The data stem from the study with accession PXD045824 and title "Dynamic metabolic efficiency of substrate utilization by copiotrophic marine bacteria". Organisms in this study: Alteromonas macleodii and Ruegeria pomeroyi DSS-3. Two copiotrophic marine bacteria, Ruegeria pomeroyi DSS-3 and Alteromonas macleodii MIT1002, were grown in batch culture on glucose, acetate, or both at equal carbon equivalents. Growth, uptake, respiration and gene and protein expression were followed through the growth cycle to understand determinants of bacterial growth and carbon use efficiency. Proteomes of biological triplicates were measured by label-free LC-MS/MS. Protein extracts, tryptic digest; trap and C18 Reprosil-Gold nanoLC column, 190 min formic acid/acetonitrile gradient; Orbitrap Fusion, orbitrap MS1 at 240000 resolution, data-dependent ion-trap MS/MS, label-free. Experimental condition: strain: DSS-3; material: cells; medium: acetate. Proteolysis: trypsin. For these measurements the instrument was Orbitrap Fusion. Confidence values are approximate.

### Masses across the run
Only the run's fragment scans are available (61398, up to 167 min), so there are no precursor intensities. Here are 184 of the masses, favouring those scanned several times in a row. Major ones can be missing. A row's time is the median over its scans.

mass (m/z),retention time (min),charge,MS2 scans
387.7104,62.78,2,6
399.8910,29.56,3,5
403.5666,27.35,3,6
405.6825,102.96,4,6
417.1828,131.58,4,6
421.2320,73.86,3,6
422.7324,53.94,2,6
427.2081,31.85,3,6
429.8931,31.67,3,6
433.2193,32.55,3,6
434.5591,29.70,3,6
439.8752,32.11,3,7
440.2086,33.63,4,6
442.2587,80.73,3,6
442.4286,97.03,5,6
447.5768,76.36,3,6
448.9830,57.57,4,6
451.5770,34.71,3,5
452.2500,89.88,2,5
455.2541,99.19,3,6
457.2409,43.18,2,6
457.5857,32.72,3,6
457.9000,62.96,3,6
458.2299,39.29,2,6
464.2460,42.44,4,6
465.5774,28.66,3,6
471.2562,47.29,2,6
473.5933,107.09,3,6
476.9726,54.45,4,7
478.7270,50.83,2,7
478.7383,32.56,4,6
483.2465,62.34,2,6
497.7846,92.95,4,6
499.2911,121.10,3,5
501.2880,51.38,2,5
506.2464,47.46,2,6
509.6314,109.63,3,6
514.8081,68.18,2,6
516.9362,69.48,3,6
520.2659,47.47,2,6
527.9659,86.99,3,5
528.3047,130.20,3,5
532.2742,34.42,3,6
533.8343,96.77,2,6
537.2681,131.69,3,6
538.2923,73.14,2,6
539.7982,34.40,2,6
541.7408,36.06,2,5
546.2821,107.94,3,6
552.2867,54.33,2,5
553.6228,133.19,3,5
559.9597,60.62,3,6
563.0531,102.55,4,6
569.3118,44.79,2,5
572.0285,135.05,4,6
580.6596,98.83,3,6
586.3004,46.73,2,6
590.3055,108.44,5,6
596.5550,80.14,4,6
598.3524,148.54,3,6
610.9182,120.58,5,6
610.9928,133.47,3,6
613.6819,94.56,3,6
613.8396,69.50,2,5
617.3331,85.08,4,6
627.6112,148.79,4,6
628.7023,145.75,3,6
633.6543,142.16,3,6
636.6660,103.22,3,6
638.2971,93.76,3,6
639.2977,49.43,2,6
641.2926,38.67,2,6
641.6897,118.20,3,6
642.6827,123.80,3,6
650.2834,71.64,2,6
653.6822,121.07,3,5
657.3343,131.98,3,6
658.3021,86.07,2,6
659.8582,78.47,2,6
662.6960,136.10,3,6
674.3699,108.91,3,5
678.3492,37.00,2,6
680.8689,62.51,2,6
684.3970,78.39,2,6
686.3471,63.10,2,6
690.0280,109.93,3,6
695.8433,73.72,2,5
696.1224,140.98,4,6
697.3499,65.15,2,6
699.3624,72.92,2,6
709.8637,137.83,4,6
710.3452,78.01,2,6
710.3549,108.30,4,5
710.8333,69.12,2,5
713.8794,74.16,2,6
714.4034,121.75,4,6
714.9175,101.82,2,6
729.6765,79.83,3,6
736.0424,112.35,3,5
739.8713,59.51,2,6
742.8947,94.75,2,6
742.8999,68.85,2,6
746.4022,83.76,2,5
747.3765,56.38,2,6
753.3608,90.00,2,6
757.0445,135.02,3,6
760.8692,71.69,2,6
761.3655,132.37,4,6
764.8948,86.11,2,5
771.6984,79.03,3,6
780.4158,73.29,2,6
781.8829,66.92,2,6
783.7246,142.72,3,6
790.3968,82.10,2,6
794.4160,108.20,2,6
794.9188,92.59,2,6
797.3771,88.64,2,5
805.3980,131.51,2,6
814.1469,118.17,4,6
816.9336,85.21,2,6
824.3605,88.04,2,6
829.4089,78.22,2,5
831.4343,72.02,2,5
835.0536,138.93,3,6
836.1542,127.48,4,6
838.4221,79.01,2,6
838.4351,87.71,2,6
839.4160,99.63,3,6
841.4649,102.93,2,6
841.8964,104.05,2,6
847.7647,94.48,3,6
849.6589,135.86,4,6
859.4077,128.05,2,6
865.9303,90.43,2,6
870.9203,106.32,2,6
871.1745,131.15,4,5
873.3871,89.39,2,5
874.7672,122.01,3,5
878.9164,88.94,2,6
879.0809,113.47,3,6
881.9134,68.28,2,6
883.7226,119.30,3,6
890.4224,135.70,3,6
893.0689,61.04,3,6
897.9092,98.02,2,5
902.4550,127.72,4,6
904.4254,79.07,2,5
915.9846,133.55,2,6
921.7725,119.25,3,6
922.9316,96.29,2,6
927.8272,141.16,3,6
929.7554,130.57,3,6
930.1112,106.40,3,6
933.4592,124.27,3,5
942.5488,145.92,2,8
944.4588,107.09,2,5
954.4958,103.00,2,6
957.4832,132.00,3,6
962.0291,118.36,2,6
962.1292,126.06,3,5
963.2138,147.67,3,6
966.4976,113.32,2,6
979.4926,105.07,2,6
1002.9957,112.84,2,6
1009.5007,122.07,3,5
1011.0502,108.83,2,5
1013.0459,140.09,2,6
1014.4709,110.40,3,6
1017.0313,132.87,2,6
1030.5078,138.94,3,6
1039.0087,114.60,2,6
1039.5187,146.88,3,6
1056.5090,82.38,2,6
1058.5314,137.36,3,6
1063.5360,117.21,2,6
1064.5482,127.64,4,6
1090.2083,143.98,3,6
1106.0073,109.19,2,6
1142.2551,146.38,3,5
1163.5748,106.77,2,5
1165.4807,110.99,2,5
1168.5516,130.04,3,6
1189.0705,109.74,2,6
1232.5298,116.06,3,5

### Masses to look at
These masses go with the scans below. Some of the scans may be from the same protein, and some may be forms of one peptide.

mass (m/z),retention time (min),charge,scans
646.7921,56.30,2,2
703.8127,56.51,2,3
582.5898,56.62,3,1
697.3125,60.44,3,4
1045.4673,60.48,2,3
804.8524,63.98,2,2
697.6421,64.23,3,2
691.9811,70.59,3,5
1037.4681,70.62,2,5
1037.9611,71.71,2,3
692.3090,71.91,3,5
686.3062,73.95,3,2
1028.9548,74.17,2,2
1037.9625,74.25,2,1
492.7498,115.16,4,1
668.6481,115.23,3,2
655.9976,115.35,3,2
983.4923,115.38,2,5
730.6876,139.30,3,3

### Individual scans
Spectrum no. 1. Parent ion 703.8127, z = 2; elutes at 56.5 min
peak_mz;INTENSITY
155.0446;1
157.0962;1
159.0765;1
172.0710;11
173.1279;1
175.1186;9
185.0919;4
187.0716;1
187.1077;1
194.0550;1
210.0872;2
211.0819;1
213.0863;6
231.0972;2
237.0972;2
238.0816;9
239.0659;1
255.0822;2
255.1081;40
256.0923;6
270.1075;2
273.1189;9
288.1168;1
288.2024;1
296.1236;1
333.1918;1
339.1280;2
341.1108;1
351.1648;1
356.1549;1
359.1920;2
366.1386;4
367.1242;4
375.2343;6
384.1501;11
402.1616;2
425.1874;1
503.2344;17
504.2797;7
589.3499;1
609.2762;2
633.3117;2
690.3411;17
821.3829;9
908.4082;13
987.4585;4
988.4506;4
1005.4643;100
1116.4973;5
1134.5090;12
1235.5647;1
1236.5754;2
Top hit: NGTEPSMGEESIR
Estimated confidence: firm
Source protein: Elongation factor Tu (tuf1, Q5LMR5)
Explained peaks: 155.0446 (b2-NH3) | 157.0962 (internal-PS-CO) | 159.0765 (internal-GT) | 172.0710 (b2) | 175.1186 (y1) | 185.0919 (internal-PS) | 187.0716 (internal-GE) | 213.0863 (internal-TE-H2O) | 231.0972 (internal-TE) | 255.1081 (b3-H2O) | 256.0923 (b3-NH3) | 270.1075 (internal-GTE-H2O) | 273.1189 (b3) | 288.1168 (internal-GTE) | 288.2024 (y2) | 375.2343 (y3) | 384.1501 (b4-H2O) | 402.1616 (b4) | 503.2344 (y9 2+) | 504.2797 (y4) | 609.2762 (y11-H2O 2+) | 690.3411 (y6) | 821.3829 (y7) | 908.4082 (y8) | 987.4585 (y9-H2O) | 1005.4643 (y9) | 1116.4973 (y10-H2O) | 1134.5090 (y10) | 1235.5647 (y11) | 1236.5754 (y11 isotope)

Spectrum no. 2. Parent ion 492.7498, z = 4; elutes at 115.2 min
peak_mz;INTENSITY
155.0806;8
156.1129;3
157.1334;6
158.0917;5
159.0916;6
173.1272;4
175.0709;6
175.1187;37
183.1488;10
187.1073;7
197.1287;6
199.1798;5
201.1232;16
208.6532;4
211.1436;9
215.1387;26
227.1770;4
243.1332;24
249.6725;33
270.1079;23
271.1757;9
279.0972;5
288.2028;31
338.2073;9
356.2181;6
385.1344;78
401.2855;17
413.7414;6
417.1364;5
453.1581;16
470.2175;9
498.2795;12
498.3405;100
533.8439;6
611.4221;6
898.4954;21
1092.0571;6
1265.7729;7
Top hit: ELLSSYDYPGDDIPIIR at M+2
Estimated confidence: firm
Source protein: Elongation factor Tu (tuf1, Q5LMR5)
Explained peaks: 155.0806 (internal-PG) | 158.0917 (y1-NH3) | 173.1272 (internal-LS-CO) | 175.0709 (internal-SS) | 175.1187 (y1) | 183.1488 (internal-IP-CO) | 199.1798 (internal-LL-CO) | 201.1232 (internal-LS) | 211.1436 (internal-IP) | 215.1387 (a2) | 227.1770 (internal-LL) | 243.1332 (b2) | 249.6725 (y4 2+) | 270.1079 (internal-PGD) | 271.1757 (y2-NH3) | 279.0972 (internal-YD) | 288.2028 (y2) | 338.2073 (b3-H2O) | 356.2181 (b3) | 385.1344 (internal-PGDD) | 401.2855 (y3) | 453.1581 (internal-SSYD) | 498.2795 (y9 2+) | 498.3405 (y4) | 611.4221 (y5) | 898.4954 (y8)

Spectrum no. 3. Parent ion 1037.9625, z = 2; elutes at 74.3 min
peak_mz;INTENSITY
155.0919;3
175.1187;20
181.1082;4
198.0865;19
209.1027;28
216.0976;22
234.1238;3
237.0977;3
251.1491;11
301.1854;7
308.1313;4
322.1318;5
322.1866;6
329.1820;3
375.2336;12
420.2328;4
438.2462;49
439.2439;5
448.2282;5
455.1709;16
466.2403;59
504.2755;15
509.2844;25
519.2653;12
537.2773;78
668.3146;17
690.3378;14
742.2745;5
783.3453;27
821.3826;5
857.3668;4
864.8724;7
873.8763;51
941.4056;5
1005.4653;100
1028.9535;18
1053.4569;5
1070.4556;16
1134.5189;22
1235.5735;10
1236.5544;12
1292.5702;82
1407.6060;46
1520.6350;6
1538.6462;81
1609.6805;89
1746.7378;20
Relative to scan 1, the neutral mass is about 668.30 Da heavier. Shared peaks include that scan's y1, y3, y4, y6, y7, y9 and y10. Moved by the same mass: that scan's b3 to 941.4056 (b10 here), b4 to 1070.4556 (b11 here).
Top hit: GSALHAMN(deam)GTEPSMGEESIR
Estimated confidence: firm
Source protein: Elongation factor Tu (tuf1, Q5LMR5)
Explained peaks: 175.1187 (y1) | 181.1082 (internal-HA-CO) | 198.0865 (b3-H2O) | 209.1027 (internal-HA) | 216.0976 (b3) | 251.1491 (internal-LH) | 301.1854 (a4) | 322.1866 (internal-ALH) | 329.1820 (b4) | 375.2336 (y3) | 438.2462 (a5) | 448.2282 (b5-H2O) | 455.1709 (internal-HAMN(deam)) | 466.2403 (b5) | 504.2755 (y4) | 509.2844 (a6) | 519.2653 (b6-H2O) | 537.2773 (b6) | 668.3146 (b7) | 690.3378 (y6) | 783.3453 (b8) | 821.3826 (y7) | 864.8724 (y16-H2O 2+) | 873.8763 (y16 2+) | 941.4056 (b10) | 1005.4653 (y9) | 1028.9535 (precursor-H2O 2+) | 1070.4556 (b11) | 1134.5189 (y10) | 1292.5702 (y12) | 1407.6060 (y13) | 1520.6350 (y14-H2O) | 1538.6462 (y14) | 1609.6805 (y15) | 1746.7378 (y16)

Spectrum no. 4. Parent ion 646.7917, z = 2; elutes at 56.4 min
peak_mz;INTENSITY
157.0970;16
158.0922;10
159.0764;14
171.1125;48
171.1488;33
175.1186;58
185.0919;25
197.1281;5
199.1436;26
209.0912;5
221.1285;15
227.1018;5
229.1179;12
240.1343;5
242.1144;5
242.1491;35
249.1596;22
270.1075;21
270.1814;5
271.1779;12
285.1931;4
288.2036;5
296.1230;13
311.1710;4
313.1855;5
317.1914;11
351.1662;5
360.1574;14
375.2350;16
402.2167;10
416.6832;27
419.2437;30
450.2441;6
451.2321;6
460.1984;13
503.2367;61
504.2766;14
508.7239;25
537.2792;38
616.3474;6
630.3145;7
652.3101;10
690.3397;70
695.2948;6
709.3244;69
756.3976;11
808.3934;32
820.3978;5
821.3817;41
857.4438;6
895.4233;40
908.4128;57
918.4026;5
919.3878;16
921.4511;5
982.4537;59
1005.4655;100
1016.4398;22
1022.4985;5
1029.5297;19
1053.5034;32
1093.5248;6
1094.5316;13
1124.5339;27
Relative to scan 1, this peptide measures about 114.04 Da lighter. Shared peaks include that scan's y2, y3, y4, y6, y7, y8, y9 and y9 2+. Shifted by that mass: scan 1's b3 to 159.0764 (b2 here).
Top hit: GTEPSMGEESIR
Estimated confidence: firm
Source protein: Elongation factor Tu (tuf1, Q5LMR5)
Explained peaks: 158.0922 (y1-NH3) | 159.0764 (b2) | 175.1186 (y1) | 270.1075 (b3-H2O) | 271.1779 (y2-NH3) | 288.2036 (y2) | 375.2350 (y3) | 503.2367 (y9 2+) | 504.2766 (y4) | 690.3397 (y6) | 821.3817 (y7) | 908.4128 (y8) | 1005.4655 (y9)

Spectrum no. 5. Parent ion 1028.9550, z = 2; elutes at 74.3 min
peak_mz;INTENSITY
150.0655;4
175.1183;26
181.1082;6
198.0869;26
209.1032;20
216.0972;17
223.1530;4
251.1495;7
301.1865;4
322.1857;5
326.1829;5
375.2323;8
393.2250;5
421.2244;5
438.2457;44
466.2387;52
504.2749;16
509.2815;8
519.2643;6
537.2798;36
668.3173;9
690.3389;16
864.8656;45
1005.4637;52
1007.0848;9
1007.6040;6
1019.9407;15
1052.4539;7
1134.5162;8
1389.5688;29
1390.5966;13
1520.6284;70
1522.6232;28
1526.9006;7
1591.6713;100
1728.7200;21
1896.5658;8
Against scan 3, the neutral mass is about 18.02 Da lighter. Shared peaks include that scan's b6, b7, y1, y3, y4, y6, y9 and y10. Shifted by that mass, divided by the ion's charge: that scan's b11 to 1052.4539, y14 to 1520.6284, y15 to 1591.6713, y16 to 1728.7200, y16 2+ to 864.8656.
Top hit: GSALHAMN(-nh3)GTEPSMGEESIR
Estimated confidence: fair
Source protein: Elongation factor Tu (tuf1, Q5LMR5), if the peptide is right
Explained peaks: 175.1183 (y1) | 181.1082 (internal-HA-CO) | 198.0869 (b3-H2O) | 209.1032 (internal-HA) | 216.0972 (b3) | 223.1530 (internal-LH-CO) | 251.1495 (internal-LH) | 322.1857 (internal-ALH) | 375.2323 (y3) | 393.2250 (internal-ALHA) | 438.2457 (a5) | 466.2387 (b5) | 504.2749 (y4) | 509.2815 (a6) | 519.2643 (b6-H2O) | 537.2798 (b6) | 668.3173 (b7) | 690.3389 (y6) | 864.8656 (y16 2+) | 1005.4637 (y9) | 1019.9407 (precursor-H2O 2+) | 1052.4539 (b11) | 1134.5162 (y10) | 1520.6284 (y14) | 1591.6713 (y15) | 1728.7200 (y16)

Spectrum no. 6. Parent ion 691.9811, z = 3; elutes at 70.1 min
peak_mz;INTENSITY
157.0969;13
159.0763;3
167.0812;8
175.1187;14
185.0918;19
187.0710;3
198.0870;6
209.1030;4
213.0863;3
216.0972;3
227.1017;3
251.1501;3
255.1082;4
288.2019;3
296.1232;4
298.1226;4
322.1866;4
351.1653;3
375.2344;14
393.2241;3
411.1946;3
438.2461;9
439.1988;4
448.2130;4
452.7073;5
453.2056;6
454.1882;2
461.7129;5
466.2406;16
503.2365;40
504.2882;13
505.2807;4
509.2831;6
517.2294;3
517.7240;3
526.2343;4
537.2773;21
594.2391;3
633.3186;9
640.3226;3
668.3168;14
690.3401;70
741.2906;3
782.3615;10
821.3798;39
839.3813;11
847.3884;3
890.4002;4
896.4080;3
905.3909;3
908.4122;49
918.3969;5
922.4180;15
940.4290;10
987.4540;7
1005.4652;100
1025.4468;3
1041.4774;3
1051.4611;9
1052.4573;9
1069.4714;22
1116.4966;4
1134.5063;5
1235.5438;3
Against scan 3, this peptide measures about 0.99 Da lighter. Recurring here: that scan's b6, b7, y1, y3, y6, y7, y9 and y10. Shifted by that mass: that scan's b8 to 782.3615, b10 to 940.4290, b11 to 1069.4714.
Top hit: GSALHAMNGTEPSMGEESIR
Estimated confidence: firm
Source protein: Elongation factor Tu (tuf1, Q5LMR5)
Explained peaks: 157.0969 (internal-PS-CO) | 159.0763 (internal-SA) | 167.0812 (internal-PS-H2O) | 175.1187 (y1) | 185.0918 (internal-PS) | 187.0710 (internal-GE) | 198.0870 (b3-H2O) | 209.1030 (internal-HA) | 216.0972 (b3) | 227.1017 (internal-EP) | 251.1501 (internal-LH) | 288.2019 (y2) | 322.1866 (internal-ALH) | 375.2344 (y3) | 393.2241 (internal-ALHA) | 411.1946 (y7 2+) | 438.2461 (a5) | 454.1882 (internal-HAMN) | 461.7129 (b10-H2O 2+) | 466.2406 (b5) | 503.2365 (y9 2+) | 509.2831 (a6) | 526.2343 (b11-H2O 2+) | 537.2773 (b6) | 633.3186 (y5) | 640.3226 (a7) | 668.3168 (b7) | 690.3401 (y6) | 782.3615 (b8) | 821.3798 (y7) | 839.3813 (b9) | 890.4002 (y8-H2O) | 908.4122 (y8) | 922.4180 (b10-H2O) | 940.4290 (b10) | 987.4540 (y9-H2O) | 1005.4652 (y9) | 1041.4774 (a11) | 1051.4611 (b11-H2O) | 1052.4573 (b11-H2O isotope) | 1069.4714 (b11) | 1116.4966 (y10-H2O) | 1134.5063 (y10) | 1235.5438 (y11)

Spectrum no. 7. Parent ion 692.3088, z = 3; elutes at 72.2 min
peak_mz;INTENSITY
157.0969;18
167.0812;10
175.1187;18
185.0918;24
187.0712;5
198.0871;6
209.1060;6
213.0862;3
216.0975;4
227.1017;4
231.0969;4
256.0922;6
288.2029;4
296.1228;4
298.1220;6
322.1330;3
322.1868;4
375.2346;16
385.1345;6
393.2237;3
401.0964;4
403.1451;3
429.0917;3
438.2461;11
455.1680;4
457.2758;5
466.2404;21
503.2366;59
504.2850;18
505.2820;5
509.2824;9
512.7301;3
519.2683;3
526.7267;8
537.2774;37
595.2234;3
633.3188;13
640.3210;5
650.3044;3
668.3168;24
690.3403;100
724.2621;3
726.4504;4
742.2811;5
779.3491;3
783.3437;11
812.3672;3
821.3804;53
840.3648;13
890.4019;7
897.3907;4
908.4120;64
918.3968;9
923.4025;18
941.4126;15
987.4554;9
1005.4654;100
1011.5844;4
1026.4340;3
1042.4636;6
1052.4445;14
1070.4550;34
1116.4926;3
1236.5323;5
The same neutral mass as scan 3, at another charge, but 2 min earlier. Recurring here: scan 3's b8, b10, b11, y1, y3, y6, y7 and y9.
Top hit: GSALHAMN(deam)GTEPSMGEESIR
Estimated confidence: firm
Source protein: Elongation factor Tu (tuf1, Q5LMR5)
Explained peaks: 157.0969 (internal-PS-CO) | 167.0812 (internal-PS-H2O) | 175.1187 (y1) | 185.0918 (internal-PS) | 187.0712 (internal-GE) | 198.0871 (b3-H2O) | 213.0862 (internal-TE-H2O) | 216.0975 (b3) | 227.1017 (internal-EP) | 231.0969 (internal-TE) | 288.2029 (y2) | 322.1868 (internal-ALH) | 375.2346 (y3) | 393.2237 (internal-ALHA) | 403.1451 (internal-N(deam)GTE) | 438.2461 (a5) | 455.1680 (internal-HAMN(deam)) | 466.2404 (b5) | 503.2366 (y9 2+) | 509.2824 (a6) | 519.2683 (b6-H2O) | 526.7267 (b11-H2O 2+) | 537.2774 (b6) | 633.3188 (y5) | 640.3210 (a7) | 650.3044 (b7-H2O) | 668.3168 (b7) | 690.3403 (y6) | 783.3437 (b8) | 812.3672 (a9) | 821.3804 (y7) | 840.3648 (b9) | 890.4019 (y8-H2O) | 908.4120 (y8) | 923.4025 (b10-H2O) | 941.4126 (b10) | 987.4554 (y9-H2O) | 1005.4654 (y9) | 1042.4636 (a11) | 1052.4445 (b11-H2O) | 1070.4550 (b11) | 1116.4926 (y10-H2O) | 1236.5323 (b13-H2O)

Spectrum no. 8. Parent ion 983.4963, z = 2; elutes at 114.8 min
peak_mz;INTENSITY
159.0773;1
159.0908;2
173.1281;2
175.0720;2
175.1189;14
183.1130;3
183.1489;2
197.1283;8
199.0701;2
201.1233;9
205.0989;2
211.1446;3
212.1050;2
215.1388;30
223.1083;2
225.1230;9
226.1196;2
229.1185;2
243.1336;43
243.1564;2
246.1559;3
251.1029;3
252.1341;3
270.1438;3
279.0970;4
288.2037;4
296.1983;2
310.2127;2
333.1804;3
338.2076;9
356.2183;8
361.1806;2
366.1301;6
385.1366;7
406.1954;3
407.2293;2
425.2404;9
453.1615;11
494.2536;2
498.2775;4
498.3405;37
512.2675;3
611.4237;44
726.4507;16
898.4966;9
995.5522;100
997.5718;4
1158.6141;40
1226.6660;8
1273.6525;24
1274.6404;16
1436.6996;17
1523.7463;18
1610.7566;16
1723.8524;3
Top hit: ELLSSYDYPGDDIPIIR
Estimated confidence: firm
Source protein: Elongation factor Tu (tuf1, Q5LMR5)
Explained peaks: 173.1281 (internal-LS-CO) | 175.0720 (internal-SS) | 175.1189 (y1) | 183.1130 (internal-LS-H2O) | 183.1489 (internal-IP-CO) | 201.1233 (internal-LS) | 211.1446 (internal-IP) | 215.1388 (a2) | 223.1083 (internal-SY-CO) | 225.1230 (b2-H2O) | 229.1185 (internal-DI) | 243.1336 (b2) | 251.1029 (internal-SY) | 279.0970 (internal-YD) | 288.2037 (y2) | 338.2076 (b3-H2O) | 356.2183 (b3) | 366.1301 (internal-SYD) | 385.1366 (internal-PGDD) | 425.2404 (b4-H2O) | 453.1615 (internal-SSYD) | 498.2775 (y9 2+) | 498.3405 (y4) | 512.2675 (b5-H2O) | 611.4237 (y5) | 726.4507 (y6) | 898.4966 (y8) | 995.5522 (y9) | 1158.6141 (y10) | 1273.6525 (y11) | 1436.6996 (y12) | 1523.7463 (y13) | 1610.7566 (y14) | 1723.8524 (y15)

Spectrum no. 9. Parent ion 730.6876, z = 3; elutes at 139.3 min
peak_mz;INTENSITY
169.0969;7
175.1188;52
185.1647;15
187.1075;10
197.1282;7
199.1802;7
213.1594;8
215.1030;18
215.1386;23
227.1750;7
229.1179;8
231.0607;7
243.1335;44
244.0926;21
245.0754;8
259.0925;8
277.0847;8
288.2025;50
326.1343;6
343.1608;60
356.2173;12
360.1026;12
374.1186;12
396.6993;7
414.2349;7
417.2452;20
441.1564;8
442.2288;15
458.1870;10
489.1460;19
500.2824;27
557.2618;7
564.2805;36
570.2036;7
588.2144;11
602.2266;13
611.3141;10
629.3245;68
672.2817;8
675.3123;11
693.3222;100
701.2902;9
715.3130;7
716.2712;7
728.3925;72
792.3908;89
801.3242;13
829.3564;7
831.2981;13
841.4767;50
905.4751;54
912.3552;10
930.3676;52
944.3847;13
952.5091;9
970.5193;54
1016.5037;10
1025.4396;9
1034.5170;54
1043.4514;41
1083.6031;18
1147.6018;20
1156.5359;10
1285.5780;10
Top hit: VDQVDDEELLELVEM(ox)EIR
Estimated confidence: firm
Source protein: Elongation factor Tu (tuf1, Q5LMR5)
Explained peaks: 175.1188 (y1) | 185.1647 (internal-LV-CO) | 187.1075 (a2) | 199.1802 (internal-LL-CO) | 213.1594 (internal-LV) | 215.1030 (b2) | 215.1386 (internal-EL-CO) | 227.1750 (internal-LL) | 229.1179 (internal-VE) | 231.0607 (internal-DD) | 243.1335 (internal-EL) | 244.0926 (internal-DQ) | 245.0754 (internal-DE) | 259.0925 (internal-EE) | 277.0847 (internal-EM(ox)) | 288.2025 (y2) | 326.1343 (b3-NH3) | 343.1608 (b3) | 356.2173 (internal-ELL) | 360.1026 (internal-DDE) | 374.1186 (internal-DEE) | 396.6993 (y6 2+) | 414.2349 (a4) | 417.2452 (y3) | 442.2288 (b4) | 458.1870 (internal-DQVD) | 489.1460 (internal-DDEE) | 500.2824 (y4-CH4SO) | 557.2618 (b5) | 564.2805 (y4) | 629.3245 (y5-CH4SO) | 672.2817 (b6) | 675.3123 (y5-H2O) | 693.3222 (y5) | 728.3925 (y6-CH4SO) | 792.3908 (y6) | 801.3242 (b7) | 841.4767 (y7-CH4SO) | 905.4751 (y7) | 912.3552 (b8-H2O) | 930.3676 (b8) | 970.5193 (y8-CH4SO) | 1016.5037 (y8-H2O) | 1025.4396 (b9-H2O) | 1034.5170 (y8) | 1043.4514 (b9) | 1083.6031 (y9-CH4SO) | 1147.6018 (y9) | 1156.5359 (b10) | 1285.5780 (b11)

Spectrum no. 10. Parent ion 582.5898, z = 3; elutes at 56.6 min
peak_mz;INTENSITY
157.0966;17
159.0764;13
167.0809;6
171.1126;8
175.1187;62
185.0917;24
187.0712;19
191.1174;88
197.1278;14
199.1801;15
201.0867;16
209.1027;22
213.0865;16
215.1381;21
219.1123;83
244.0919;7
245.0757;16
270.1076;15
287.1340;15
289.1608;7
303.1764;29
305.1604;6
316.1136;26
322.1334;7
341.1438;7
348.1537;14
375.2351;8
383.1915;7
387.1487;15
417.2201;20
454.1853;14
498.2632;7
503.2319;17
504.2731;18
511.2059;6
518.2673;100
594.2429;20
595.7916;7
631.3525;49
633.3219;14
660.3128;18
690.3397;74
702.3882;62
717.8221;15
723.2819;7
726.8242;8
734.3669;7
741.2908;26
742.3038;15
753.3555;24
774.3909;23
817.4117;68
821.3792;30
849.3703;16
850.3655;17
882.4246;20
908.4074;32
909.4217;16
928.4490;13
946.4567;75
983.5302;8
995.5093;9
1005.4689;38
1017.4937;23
Relative to scan 6, the neutral mass is about 328.17 Da lighter. Shared peaks include scan 6's y1, y3, y5, y6, y7, y8, y9 and y9 2+. Moved by the same mass: scan 6's b6 to 209.1027 (b2 here), b8 to 454.1853 (b4 here), b9 to 511.2059 (b5 here), b11 to 741.2908 (b7 here).
Top hit: HAMNGTEPSMGEESIR
Estimated confidence: firm
Source protein: Elongation factor Tu (tuf1, Q5LMR5)
Explained peaks: 175.1187 (y1) | 209.1027 (b2) | 316.1136 (internal-GEE) | 322.1334 (b3-H2O) | 375.2351 (y3) | 454.1853 (b4) | 503.2319 (y9 2+) | 504.2731 (y4) | 511.2059 (b5) | 594.2429 (b6-H2O) | 633.3219 (y5) | 690.3397 (y6) | 723.2819 (b7-H2O) | 741.2908 (b7) | 821.3792 (y7) | 908.4074 (y8) | 1005.4689 (y9)

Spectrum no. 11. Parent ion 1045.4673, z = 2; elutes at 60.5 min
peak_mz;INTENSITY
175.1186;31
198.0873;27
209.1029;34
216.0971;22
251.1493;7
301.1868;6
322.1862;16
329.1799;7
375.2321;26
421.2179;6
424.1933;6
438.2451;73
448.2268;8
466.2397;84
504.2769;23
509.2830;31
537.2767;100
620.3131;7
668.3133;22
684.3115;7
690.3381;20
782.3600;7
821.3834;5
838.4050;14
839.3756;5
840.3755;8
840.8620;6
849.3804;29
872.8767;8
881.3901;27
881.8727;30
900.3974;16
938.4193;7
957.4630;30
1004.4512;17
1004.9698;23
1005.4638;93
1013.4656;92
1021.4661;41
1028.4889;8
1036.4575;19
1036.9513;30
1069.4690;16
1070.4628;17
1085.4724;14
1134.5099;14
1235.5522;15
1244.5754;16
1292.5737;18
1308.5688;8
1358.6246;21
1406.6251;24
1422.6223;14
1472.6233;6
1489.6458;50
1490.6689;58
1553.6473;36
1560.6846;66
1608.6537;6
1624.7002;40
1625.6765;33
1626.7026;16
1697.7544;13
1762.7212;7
Relative to scan 6, this peptide measures about 16.00 Da heavier. The peaks in common include scan 6's b6, y1, y3, y6, y7, y9, y10 and y11. Shifted by that mass: that scan's b7 to 684.3115, b11 to 1085.4724.
Top hit: GSALHAM(ox)NGTEPSMGEESIR
Estimated confidence: firm
Source protein: Elongation factor Tu (tuf1, Q5LMR5)
Explained peaks: 175.1186 (y1) | 198.0873 (b3-H2O) | 209.1029 (internal-HA) | 216.0971 (b3) | 251.1493 (internal-LH) | 301.1868 (a4) | 322.1862 (internal-ALH) | 329.1799 (b4) | 375.2321 (y3) | 438.2451 (a5) | 448.2268 (b5-H2O) | 466.2397 (b5) | 504.2769 (y4) | 509.2830 (a6) | 537.2767 (b6) | 620.3131 (b7-CH4SO) | 684.3115 (b7) | 690.3381 (y6) | 821.3834 (y7) | 849.3804 (y16-CH4SO 2+) | 872.8767 (y16-NH3 2+) | 881.3901 (y16 2+) | 938.4193 (b10-H2O) | 1005.4638 (y9) | 1013.4656 (precursor-CH4SO 2+) | 1021.4661 (b11-CH4SO) | 1036.4575 (precursor-H2O 2+) | 1036.9513 (precursor-NH3 2+) | 1085.4724 (b11) | 1134.5099 (y10) | 1235.5522 (y11) | 1292.5737 (y12) | 1406.6251 (y13) | 1489.6458 (y14-CH4SO) | 1553.6473 (y14) | 1560.6846 (y15-CH4SO) | 1624.7002 (y15) | 1697.7544 (y16-CH4SO)

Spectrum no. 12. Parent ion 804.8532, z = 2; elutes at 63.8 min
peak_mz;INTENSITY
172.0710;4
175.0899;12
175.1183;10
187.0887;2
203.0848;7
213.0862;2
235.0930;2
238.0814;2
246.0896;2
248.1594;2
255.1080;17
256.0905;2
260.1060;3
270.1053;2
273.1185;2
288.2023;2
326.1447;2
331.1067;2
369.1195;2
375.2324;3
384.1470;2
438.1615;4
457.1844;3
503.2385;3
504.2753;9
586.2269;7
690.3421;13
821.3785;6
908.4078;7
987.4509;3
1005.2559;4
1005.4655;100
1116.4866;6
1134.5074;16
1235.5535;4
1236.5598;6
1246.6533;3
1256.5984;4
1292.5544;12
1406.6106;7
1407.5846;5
Against scan 10, the neutral mass is about 137.06 Da lighter. Shared peaks include that scan's y1, y3, y4, y6, y7, y8, y9 and y9 2+.
Top hit: AMNGTEPSMGEESIR
Estimated confidence: firm
Source protein: Elongation factor Tu (tuf1, Q5LMR5)
Explained peaks: 172.0710 (internal-NG) | 175.0899 (a2) | 175.1183 (y1) | 203.0848 (b2) | 246.0896 (internal-MN) | 255.1080 (internal-NGT-H2O) | 273.1185 (internal-NGT) | 288.2023 (y2) | 375.2324 (y3) | 457.1844 (b5-H2O) | 503.2385 (y9 2+) | 504.2753 (y4) | 586.2269 (b6-H2O) | 690.3421 (y6) | 821.3785 (y7) | 908.4078 (y8) | 987.4509 (y9-H2O) | 1005.4655 (y9) | 1116.4866 (y10-H2O) | 1134.5074 (y10) | 1235.5535 (y11) | 1292.5544 (y12) | 1406.6106 (y13)

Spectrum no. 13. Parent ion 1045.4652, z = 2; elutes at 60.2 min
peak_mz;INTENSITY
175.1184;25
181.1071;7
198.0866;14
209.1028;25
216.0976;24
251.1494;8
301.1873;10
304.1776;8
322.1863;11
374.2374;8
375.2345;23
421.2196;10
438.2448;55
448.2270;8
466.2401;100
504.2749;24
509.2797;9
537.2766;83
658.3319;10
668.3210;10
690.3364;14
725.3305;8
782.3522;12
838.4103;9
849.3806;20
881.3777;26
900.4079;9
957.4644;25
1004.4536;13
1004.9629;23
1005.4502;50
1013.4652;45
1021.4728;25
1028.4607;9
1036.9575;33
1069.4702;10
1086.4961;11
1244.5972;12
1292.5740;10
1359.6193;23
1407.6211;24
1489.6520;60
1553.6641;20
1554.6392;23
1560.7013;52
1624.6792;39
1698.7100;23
The same precursor as scan 11 and at about the same time. A modification may sit on another residue here, which would move the fragments between the two sites. Shared peaks include that scan's b6, y1, y3, y4, y6, y14, y15 and y16 2+.
Top hit: GSALHAMNGTEPSM(ox)GEESIR
Estimated confidence: good
Alternatives: GSALHAM(ox)NGTEPSMGEESIR - speculative
The doubt is over which residue is modified.
Source protein: Elongation factor Tu (tuf1, Q5LMR5)
Explained peaks for the leading candidate: 175.1184 (y1) | 181.1071 (internal-HA-CO) | 198.0866 (b3-H2O) | 209.1028 (internal-HA) | 216.0976 (b3) | 251.1494 (internal-LH) | 322.1863 (internal-ALH) | 375.2345 (y3) | 438.2448 (a5) | 448.2270 (b5-H2O) | 466.2401 (b5) | 504.2749 (y4) | 509.2797 (a6) | 537.2766 (b6) | 668.3210 (b7) | 690.3364 (y6) | 782.3522 (b8) | 849.3806 (y16-CH4SO 2+) | 881.3777 (y16 2+) | 957.4644 (y9-CH4SO) | 1013.4652 (precursor-CH4SO 2+) | 1021.4728 (y9) | 1036.9575 (precursor-NH3 2+) | 1069.4702 (b11) | 1086.4961 (y10-CH4SO) | 1489.6520 (y14-CH4SO) | 1553.6641 (y14) | 1560.7013 (y15-CH4SO) | 1624.6792 (y15)

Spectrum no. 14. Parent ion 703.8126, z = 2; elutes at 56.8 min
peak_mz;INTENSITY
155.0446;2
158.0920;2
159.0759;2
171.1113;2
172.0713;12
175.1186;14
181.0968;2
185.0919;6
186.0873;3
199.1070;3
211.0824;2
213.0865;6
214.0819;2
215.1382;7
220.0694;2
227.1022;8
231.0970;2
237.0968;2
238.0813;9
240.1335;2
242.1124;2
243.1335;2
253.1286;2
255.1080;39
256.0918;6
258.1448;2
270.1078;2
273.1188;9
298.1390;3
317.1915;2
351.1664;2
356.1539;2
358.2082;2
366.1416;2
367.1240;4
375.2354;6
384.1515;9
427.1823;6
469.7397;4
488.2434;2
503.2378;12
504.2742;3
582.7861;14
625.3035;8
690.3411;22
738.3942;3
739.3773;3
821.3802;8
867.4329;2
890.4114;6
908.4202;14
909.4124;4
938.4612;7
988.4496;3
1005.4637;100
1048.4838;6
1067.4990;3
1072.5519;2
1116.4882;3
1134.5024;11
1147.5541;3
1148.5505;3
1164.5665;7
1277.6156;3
Same precursor as scan 1 and at about the same time. Recurring here: that scan's y3, y4, y6, y7, y8, y9, y9 2+ and y10.
Top hit: NGTEPSMGEESIR
Estimated confidence: firm
Source protein: Elongation factor Tu (tuf1, Q5LMR5)
Explained peaks: 155.0446 (b2-NH3) | 158.0920 (y1-NH3) | 159.0759 (internal-GT) | 172.0713 (b2) | 175.1186 (y1) | 185.0919 (internal-PS) | 199.1070 (internal-EP-CO) | 213.0865 (internal-TE-H2O) | 227.1022 (internal-EP) | 231.0970 (internal-TE) | 255.1080 (b3-H2O) | 256.0918 (b3-NH3) | 273.1188 (b3) | 358.2082 (y3-NH3) | 375.2354 (y3) | 384.1515 (b4-H2O) | 503.2378 (y9 2+) | 504.2742 (y4) | 690.3411 (y6) | 821.3802 (y7) | 908.4202 (y8) | 1005.4637 (y9) | 1116.4882 (y10-H2O) | 1134.5024 (y10)

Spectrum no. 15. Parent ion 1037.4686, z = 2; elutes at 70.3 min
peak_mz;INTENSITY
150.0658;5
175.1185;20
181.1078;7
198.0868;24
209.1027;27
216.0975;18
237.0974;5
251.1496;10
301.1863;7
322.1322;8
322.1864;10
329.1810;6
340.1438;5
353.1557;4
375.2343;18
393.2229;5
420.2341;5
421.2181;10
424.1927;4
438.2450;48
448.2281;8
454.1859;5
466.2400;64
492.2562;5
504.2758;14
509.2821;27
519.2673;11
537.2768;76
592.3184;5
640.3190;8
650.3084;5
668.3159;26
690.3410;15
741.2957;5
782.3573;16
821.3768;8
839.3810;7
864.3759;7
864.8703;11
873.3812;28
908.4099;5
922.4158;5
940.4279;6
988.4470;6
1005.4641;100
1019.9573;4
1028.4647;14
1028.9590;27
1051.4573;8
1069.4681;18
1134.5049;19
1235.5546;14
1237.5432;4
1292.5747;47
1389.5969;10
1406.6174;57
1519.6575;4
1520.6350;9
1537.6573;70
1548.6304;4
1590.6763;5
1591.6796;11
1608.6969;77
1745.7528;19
Same neutral mass as scan 6, in a different charge state and at about the same time. Shared peaks include that scan's y1, y3, y6, y7, y8, y9, y10 and y11.
Top hit: GSALHAMNGTEPSMGEESIR
Estimated confidence: firm
Source protein: Elongation factor Tu (tuf1, Q5LMR5)
Explained peaks: 175.1185 (y1) | 181.1078 (internal-HA-CO) | 198.0868 (b3-H2O) | 209.1027 (internal-HA) | 216.0975 (b3) | 251.1496 (internal-LH) | 301.1863 (a4) | 322.1864 (internal-ALH) | 329.1810 (b4) | 340.1438 (internal-HAM) | 375.2343 (y3) | 393.2229 (internal-ALHA) | 438.2450 (a5) | 448.2281 (b5-H2O) | 454.1859 (internal-HAMN) | 466.2400 (b5) | 504.2758 (y4) | 509.2821 (a6) | 519.2673 (b6-H2O) | 537.2768 (b6) | 640.3190 (a7) | 650.3084 (b7-H2O) | 668.3159 (b7) | 690.3410 (y6) | 782.3573 (b8) | 821.3768 (y7) | 839.3810 (b9) | 864.3759 (y16-H2O 2+) | 864.8703 (y16-NH3 2+) | 873.3812 (y16 2+) | 908.4099 (y8) | 922.4158 (b10-H2O) | 940.4279 (b10) | 1005.4641 (y9) | 1028.4647 (precursor-H2O 2+) | 1028.9590 (precursor-NH3 2+) | 1051.4573 (b11-H2O) | 1069.4681 (b11) | 1134.5049 (y10) | 1235.5546 (y11) | 1292.5747 (y12) | 1389.5969 (y13-NH3) | 1406.6174 (y13) | 1519.6575 (y14-H2O) | 1520.6350 (y14-NH3) | 1537.6573 (y14) | 1590.6763 (y15-H2O) | 1591.6796 (y15-NH3) | 1608.6969 (y15) | 1745.7528 (y16)

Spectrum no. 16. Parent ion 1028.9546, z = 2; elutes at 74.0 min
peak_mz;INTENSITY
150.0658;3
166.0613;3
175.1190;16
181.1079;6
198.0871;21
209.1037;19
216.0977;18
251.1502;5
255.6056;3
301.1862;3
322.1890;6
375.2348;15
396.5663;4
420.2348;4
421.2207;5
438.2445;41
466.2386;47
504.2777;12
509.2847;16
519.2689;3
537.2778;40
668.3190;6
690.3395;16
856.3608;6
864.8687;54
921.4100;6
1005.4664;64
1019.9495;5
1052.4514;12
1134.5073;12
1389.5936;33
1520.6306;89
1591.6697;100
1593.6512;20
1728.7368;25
Relative to scan 6, this peptide measures about 17.03 Da lighter. The peaks in common include scan 6's b5, b6, b7, y1, y3, y6, y9 and y10. Moved by the same mass: that scan's b11 to 1052.4514.
Top hit: GSALHAMN(-nh3)GTEPSMGEESIR
Estimated confidence: fair
Source protein: Elongation factor Tu (tuf1, Q5LMR5), if the peptide is right
Explained peaks: 175.1190 (y1) | 181.1079 (internal-HA-CO) | 198.0871 (b3-H2O) | 209.1037 (internal-HA) | 216.0977 (b3) | 251.1502 (internal-LH) | 322.1890 (internal-ALH) | 375.2348 (y3) | 438.2445 (a5) | 466.2386 (b5) | 504.2777 (y4) | 509.2847 (a6) | 519.2689 (b6-H2O) | 537.2778 (b6) | 668.3190 (b7) | 690.3395 (y6) | 856.3608 (y16-NH3 2+) | 864.8687 (y16 2+) | 921.4100 (y17 2+) | 1005.4664 (y9) | 1019.9495 (precursor-H2O 2+) | 1052.4514 (b11) | 1134.5073 (y10) | 1389.5936 (y13) | 1520.6306 (y14) | 1591.6697 (y15) | 1728.7368 (y16)

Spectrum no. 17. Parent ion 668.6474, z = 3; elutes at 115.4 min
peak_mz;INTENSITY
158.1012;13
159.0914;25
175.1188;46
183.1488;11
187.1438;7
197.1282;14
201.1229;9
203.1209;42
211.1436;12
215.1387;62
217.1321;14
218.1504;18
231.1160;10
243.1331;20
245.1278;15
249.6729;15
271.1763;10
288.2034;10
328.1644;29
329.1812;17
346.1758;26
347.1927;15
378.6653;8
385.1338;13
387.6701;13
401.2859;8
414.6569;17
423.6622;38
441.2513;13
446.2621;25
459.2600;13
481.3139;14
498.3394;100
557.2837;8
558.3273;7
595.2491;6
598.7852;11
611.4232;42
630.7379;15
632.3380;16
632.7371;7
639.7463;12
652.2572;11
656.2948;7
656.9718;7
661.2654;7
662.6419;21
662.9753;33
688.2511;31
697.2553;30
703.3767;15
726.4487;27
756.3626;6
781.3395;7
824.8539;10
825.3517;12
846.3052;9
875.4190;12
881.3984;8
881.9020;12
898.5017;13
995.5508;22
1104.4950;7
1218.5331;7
Against scan 8, the neutral mass is about 37.94 Da heavier. The peaks in common include that scan's b2, y1, y2, y4, y5, y6, y8 and y9.
Top hit: ELLSSYDYPGDDIPIIR + a calcium ion in place of two protons (+37.947 Da) (site open)
Estimated confidence: good
Source protein: Elongation factor Tu (tuf1, Q5LMR5)
Explained peaks: 175.1188 (y1) | 183.1488 (internal-IP-CO) | 201.1229 (internal-LS) | 211.1436 (internal-IP) | 215.1387 (a2) | 243.1331 (b2) | 249.6729 (y4 2+) | 271.1763 (y2-NH3) | 288.2034 (y2) | 385.1338 (internal-PGDD) | 401.2859 (y3) | 481.3139 (y4-NH3) | 498.3394 (y4) | 611.4232 (y5) | 656.2948 (y11 2+) | 662.6419 (precursor-H2O 3+) | 662.9753 (precursor-NH3 3+) | 726.4487 (y6) | 781.3395 (y13 2+) | 824.8539 (y14 2+) | 825.3517 (y14 2+ isotope) | 846.3052 (b7) | 881.3984 (y15 2+) | 881.9020 (y15 2+ isotope) | 898.5017 (y8) | 995.5508 (y9)

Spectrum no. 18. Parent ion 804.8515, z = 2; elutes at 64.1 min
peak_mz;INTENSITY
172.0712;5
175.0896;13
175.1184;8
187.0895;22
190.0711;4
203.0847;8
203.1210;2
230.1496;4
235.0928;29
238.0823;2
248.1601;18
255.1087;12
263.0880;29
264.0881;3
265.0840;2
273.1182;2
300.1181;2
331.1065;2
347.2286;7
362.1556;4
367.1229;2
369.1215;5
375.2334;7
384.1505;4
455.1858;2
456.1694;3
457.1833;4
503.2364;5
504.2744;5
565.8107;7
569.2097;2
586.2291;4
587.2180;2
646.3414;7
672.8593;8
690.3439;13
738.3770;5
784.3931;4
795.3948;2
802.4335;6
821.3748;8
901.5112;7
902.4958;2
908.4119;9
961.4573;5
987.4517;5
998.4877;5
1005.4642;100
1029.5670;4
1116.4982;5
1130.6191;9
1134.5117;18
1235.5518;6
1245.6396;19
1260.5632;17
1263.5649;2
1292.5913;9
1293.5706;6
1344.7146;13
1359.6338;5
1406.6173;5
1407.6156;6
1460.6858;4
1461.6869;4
The same precursor as scan 12 and at about the same time. Shared peaks include that scan's y6, y7, y8, y9, y9 2+, y10, y11 and y13.
Top hit: AMNGTEPSMGEESIR
Estimated confidence: firm
Source protein: Elongation factor Tu (tuf1, Q5LMR5)
Explained peaks: 172.0712 (internal-NG) | 175.0896 (a2) | 175.1184 (y1) | 203.0847 (b2) | 255.1087 (internal-NGT-H2O) | 273.1182 (internal-NGT) | 375.2334 (y3) | 457.1833 (b5-H2O) | 503.2364 (y9 2+) | 504.2744 (y4) | 586.2291 (b6-H2O) | 587.2180 (b6-NH3) | 690.3439 (y6) | 821.3748 (y7) | 908.4119 (y8) | 987.4517 (y9-H2O) | 1005.4642 (y9) | 1116.4982 (y10-H2O) | 1134.5117 (y10) | 1235.5518 (y11) | 1406.6173 (y13) | 1407.6156 (y13 isotope)

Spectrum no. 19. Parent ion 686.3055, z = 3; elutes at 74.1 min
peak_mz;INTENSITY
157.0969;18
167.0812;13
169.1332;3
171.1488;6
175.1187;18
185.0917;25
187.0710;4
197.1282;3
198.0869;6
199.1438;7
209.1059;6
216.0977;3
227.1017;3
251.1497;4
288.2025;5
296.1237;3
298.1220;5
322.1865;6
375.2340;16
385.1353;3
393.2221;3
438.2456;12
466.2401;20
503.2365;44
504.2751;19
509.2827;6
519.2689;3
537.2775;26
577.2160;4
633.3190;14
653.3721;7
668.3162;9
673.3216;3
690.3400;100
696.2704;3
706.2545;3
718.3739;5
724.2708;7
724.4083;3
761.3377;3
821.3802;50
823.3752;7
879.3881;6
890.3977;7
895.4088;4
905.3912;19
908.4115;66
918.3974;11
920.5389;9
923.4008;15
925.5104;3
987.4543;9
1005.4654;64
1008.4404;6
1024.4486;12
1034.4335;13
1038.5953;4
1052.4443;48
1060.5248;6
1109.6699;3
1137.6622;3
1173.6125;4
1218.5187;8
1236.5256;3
Against scan 6, this peptide measures about 17.03 Da lighter. The peaks in common include scan 6's y2, y3, y5, y6, y7, y8, y9 and y9 2+. Moved by the same mass: that scan's b10 to 923.4008, b11 to 1052.4443.
Top hit: GSALHAMN(-nh3)GTEPSMGEESIR
Estimated confidence: fair
Source protein: Elongation factor Tu (tuf1, Q5LMR5), if the peptide is right
Explained peaks: 157.0969 (internal-PS-CO) | 167.0812 (internal-PS-H2O) | 175.1187 (y1) | 185.0917 (internal-PS) | 187.0710 (internal-GE) | 198.0869 (b3-H2O) | 216.0977 (b3) | 227.1017 (internal-EP) | 251.1497 (internal-LH) | 288.2025 (y2) | 322.1865 (internal-ALH) | 375.2340 (y3) | 385.1353 (internal-N(-nh3)GTE) | 393.2221 (internal-ALHA) | 438.2456 (a5) | 466.2401 (b5) | 503.2365 (y9 2+) | 504.2751 (y4) | 509.2827 (a6) | 519.2689 (b6-H2O) | 537.2775 (b6) | 633.3190 (y5) | 668.3162 (b7) | 690.3400 (y6) | 821.3802 (y7) | 890.3977 (y8-H2O) | 895.4088 (a10) | 905.3912 (b10-H2O) | 908.4115 (y8) | 923.4008 (b10) | 987.4543 (y9-H2O) | 1005.4654 (y9) | 1024.4486 (a11) | 1034.4335 (b11-H2O) | 1052.4443 (b11) | 1218.5187 (b13-H2O) | 1236.5256 (b13)

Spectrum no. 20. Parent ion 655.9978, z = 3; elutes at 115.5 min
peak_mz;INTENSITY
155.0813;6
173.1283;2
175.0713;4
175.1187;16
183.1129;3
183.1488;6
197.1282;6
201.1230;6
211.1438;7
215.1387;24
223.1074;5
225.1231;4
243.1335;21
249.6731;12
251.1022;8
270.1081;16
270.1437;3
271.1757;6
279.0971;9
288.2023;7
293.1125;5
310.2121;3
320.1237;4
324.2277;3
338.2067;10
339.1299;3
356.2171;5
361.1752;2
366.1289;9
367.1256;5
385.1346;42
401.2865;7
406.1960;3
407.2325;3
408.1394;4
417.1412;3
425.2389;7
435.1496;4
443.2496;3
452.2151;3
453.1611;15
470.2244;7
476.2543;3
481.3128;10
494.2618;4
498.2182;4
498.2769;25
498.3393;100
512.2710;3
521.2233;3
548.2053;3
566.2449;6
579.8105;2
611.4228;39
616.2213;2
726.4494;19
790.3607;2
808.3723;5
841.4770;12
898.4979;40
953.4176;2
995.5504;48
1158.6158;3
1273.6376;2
The same neutral mass as scan 8, at another charge. The peaks in common include that scan's y4, y5, y6, y8, y9, y9 2+, y10 and y11.
Top hit: ELLSSYDYPGDDIPIIR
Estimated confidence: firm
Source protein: Elongation factor Tu (tuf1, Q5LMR5)
Explained peaks: 155.0813 (internal-PG) | 173.1283 (internal-LS-CO) | 175.0713 (internal-SS) | 175.1187 (y1) | 183.1129 (internal-LS-H2O) | 183.1488 (internal-IP-CO) | 201.1230 (internal-LS) | 211.1438 (internal-IP) | 215.1387 (a2) | 223.1074 (internal-SY-CO) | 225.1231 (b2-H2O) | 243.1335 (b2) | 249.6731 (y4 2+) | 251.1022 (internal-SY) | 270.1081 (internal-PGD) | 271.1757 (y2-NH3) | 279.0971 (internal-YD) | 288.2023 (y2) | 324.2277 (internal-IPI) | 338.2067 (b3-H2O) | 356.2171 (b3) | 366.1289 (internal-SYD) | 385.1346 (internal-PGDD) | 401.2865 (y3) | 425.2389 (b4-H2O) | 443.2496 (b4) | 453.1611 (internal-SSYD) | 481.3128 (y4-NH3) | 498.2182 (internal-PGDDI) | 498.2769 (y9 2+) | 498.3393 (y4) | 512.2710 (b5-H2O) | 579.8105 (y10 2+) | 611.4228 (y5) | 726.4494 (y6) | 790.3607 (b7-H2O) | 808.3723 (b7) | 841.4770 (y7) | 898.4979 (y8) | 953.4176 (b8-H2O) | 995.5504 (y9) | 1158.6158 (y10) | 1273.6376 (y11)

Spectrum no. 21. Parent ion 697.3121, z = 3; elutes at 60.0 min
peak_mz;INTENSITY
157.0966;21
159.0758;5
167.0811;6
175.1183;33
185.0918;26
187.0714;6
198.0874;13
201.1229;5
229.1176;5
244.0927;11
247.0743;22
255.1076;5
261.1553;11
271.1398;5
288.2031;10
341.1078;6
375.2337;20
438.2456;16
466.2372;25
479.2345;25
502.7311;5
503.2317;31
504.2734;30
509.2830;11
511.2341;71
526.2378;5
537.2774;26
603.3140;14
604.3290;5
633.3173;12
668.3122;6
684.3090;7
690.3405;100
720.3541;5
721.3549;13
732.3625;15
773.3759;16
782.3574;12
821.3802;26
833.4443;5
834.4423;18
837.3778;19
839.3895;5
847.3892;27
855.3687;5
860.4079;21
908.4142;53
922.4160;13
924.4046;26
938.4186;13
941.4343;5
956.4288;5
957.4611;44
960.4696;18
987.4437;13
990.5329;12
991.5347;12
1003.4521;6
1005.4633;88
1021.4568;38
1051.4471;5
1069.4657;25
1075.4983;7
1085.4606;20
The same neutral mass as scan 13, at another charge and at about the same time. The peaks in common include scan 13's b7, b8, b11, y1, y3, y4, y6 and y9.
Top hit: GSALHAMNGTEPSM(ox)GEESIR
Estimated confidence: good
Source protein: Elongation factor Tu (tuf1, Q5LMR5)
Explained peaks: 157.0966 (internal-PS-CO) | 159.0758 (internal-SA) | 167.0811 (internal-PS-H2O) | 175.1183 (y1) | 185.0918 (internal-PS) | 187.0714 (internal-GE) | 198.0874 (b3-H2O) | 201.1229 (internal-SI) | 288.2031 (y2) | 375.2337 (y3) | 438.2456 (a5) | 466.2372 (b5) | 479.2345 (y9-CH4SO 2+) | 504.2734 (y4) | 509.2830 (a6) | 511.2341 (y9 2+) | 526.2378 (b11-H2O 2+) | 537.2774 (b6) | 633.3173 (y5) | 668.3122 (b7) | 690.3405 (y6) | 773.3759 (y7-CH4SO) | 782.3574 (b8) | 821.3802 (b9-H2O) | 837.3778 (y7) | 839.3895 (b9) | 860.4079 (y8-CH4SO) | 922.4160 (b10-H2O) | 924.4046 (y8) | 957.4611 (y9-CH4SO) | 1003.4521 (y9-H2O) | 1021.4568 (y9) | 1051.4471 (b11-H2O) | 1069.4657 (b11)

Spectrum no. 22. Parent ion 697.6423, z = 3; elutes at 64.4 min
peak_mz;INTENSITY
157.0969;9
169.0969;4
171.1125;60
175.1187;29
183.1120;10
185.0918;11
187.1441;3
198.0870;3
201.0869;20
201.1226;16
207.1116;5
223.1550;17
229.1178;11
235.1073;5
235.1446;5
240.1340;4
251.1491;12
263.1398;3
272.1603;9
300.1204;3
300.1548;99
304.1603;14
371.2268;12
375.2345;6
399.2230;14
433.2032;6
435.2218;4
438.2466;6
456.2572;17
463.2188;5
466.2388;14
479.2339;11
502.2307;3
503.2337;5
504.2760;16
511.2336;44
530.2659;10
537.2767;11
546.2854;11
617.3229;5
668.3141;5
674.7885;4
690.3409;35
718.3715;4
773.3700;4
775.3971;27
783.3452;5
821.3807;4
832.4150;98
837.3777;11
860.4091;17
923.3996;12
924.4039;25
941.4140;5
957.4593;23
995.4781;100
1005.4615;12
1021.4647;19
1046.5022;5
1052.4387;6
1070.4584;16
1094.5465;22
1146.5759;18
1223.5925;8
Relative to scan 11, the neutral mass is about 0.99 Da heavier. Recurring here: that scan's b5, b6, y1, y3, y4 and y6.
Top hit: GSALHAMN(deam)GTEPSM(ox)GEESIR
Estimated confidence: firm
Source protein: Elongation factor Tu (tuf1, Q5LMR5)
Explained peaks: 175.1187 (y1) | 198.0870 (b3-H2O) | 272.1603 (internal-SAL) | 375.2345 (y3) | 438.2466 (a5) | 466.2388 (b5) | 479.2339 (y9-CH4SO 2+) | 502.2307 (y9-H2O 2+) | 504.2760 (y4) | 511.2336 (y9 2+) | 537.2767 (b6) | 668.3141 (b7) | 690.3409 (y6) | 783.3452 (b8) | 837.3777 (y7) | 860.4091 (y8-CH4SO) | 923.3996 (b10-H2O) | 924.4039 (y8) | 941.4140 (b10) | 957.4593 (y9-CH4SO) | 1021.4647 (y9) | 1052.4387 (b11-H2O) | 1070.4584 (b11)

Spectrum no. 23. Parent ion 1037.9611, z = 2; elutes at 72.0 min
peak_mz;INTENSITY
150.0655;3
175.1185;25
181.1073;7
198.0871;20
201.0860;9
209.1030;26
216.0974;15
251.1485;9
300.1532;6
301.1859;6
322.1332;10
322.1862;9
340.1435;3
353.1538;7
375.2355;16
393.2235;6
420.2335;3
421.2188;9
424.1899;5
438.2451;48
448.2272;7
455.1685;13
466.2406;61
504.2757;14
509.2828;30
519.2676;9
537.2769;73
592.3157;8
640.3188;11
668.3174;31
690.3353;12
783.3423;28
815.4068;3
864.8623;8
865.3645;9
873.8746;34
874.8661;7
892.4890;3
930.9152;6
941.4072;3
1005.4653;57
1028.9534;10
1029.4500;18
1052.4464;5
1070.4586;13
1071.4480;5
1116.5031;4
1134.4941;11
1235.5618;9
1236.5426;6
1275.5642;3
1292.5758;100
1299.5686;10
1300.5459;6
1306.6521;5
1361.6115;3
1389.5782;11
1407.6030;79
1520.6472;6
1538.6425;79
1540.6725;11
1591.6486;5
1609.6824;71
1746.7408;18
The same precursor as scan 3, but 2 min earlier. Shared peaks include that scan's y6, y9, y12, y13, y14, y15, y16 and y16 2+.
Top hit: GSALHAMN(deam)GTEPSMGEESIR
Estimated confidence: firm
Source protein: Elongation factor Tu (tuf1, Q5LMR5)
Explained peaks: 175.1185 (y1) | 181.1073 (internal-HA-CO) | 198.0871 (b3-H2O) | 209.1030 (internal-HA) | 216.0974 (b3) | 251.1485 (internal-LH) | 322.1862 (internal-ALH) | 340.1435 (internal-HAM) | 375.2355 (y3) | 393.2235 (internal-ALHA) | 438.2451 (a5) | 448.2272 (b5-H2O) | 455.1685 (internal-HAMN(deam)) | 466.2406 (b5) | 504.2757 (y4) | 509.2828 (a6) | 519.2676 (b6-H2O) | 537.2769 (b6) | 640.3188 (a7) | 668.3174 (b7) | 690.3353 (y6) | 783.3423 (b8) | 864.8623 (y16-H2O 2+) | 865.3645 (y16-NH3 2+) | 873.8746 (y16 2+) | 941.4072 (b10) | 1005.4653 (y9) | 1028.9534 (precursor-H2O 2+) | 1029.4500 (precursor-NH3 2+) | 1052.4464 (b11-H2O) | 1070.4586 (b11) | 1116.5031 (y10-H2O) | 1235.5618 (y11) | 1292.5758 (y12) | 1407.6030 (y13) | 1538.6425 (y14) | 1609.6824 (y15) | 1746.7408 (y16)

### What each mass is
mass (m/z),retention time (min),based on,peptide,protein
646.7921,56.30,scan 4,GTEPSMGEESIR,tuf1
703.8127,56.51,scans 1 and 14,NGTEPSMGEESIR,tuf1
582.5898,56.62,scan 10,HAMNGTEPSMGEESIR,tuf1
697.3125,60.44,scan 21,GSALHAMNGTEPSM(ox)GEESIR,tuf1
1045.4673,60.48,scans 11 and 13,GSALHAM(ox)NGTEPSMGEESIR,tuf1
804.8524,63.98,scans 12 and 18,AMNGTEPSMGEESIR,tuf1
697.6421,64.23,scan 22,GSALHAMN(deam)GTEPSM(ox)GEESIR,tuf1
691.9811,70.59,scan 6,GSALHAMNGTEPSMGEESIR,tuf1
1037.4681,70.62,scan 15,GSALHAMNGTEPSMGEESIR,tuf1
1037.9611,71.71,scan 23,GSALHAMN(deam)GTEPSMGEESIR,tuf1
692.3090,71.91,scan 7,GSALHAMN(deam)GTEPSMGEESIR,tuf1
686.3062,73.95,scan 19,GSALHAMN(-nh3)GTEPSMGEESIR (uncertain),"tuf1, if the peptide is right"
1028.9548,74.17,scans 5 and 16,GSALHAMN(-nh3)GTEPSMGEESIR (uncertain),"tuf1, if the peptide is right"
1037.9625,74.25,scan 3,GSALHAMN(deam)GTEPSMGEESIR,tuf1
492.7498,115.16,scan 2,ELLSSYDYPGDDIPIIR at M+2,tuf1
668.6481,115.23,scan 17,ELLSSYDYPGDDIPIIR with a calcium ion in place of two protons (+37.947 Da) (unlocalised),tuf1
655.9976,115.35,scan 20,ELLSSYDYPGDDIPIIR,tuf1
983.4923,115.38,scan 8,ELLSSYDYPGDDIPIIR,tuf1
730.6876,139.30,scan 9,VDQVDDEELLELVEM(ox)EIR,tuf1

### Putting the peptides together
- Scans 1, 2, 3, 4, 6, 7, 8, 9, 10, 11, 12, 13, 14, 15, 17, 18, 20, 21, 22 and 23: 7 peptides of Elongation factor Tu (tuf1, Q5LMR5). These scans cover residues 133-187 of its 391 residues. Scans 5, 16 and 19 may belong here too.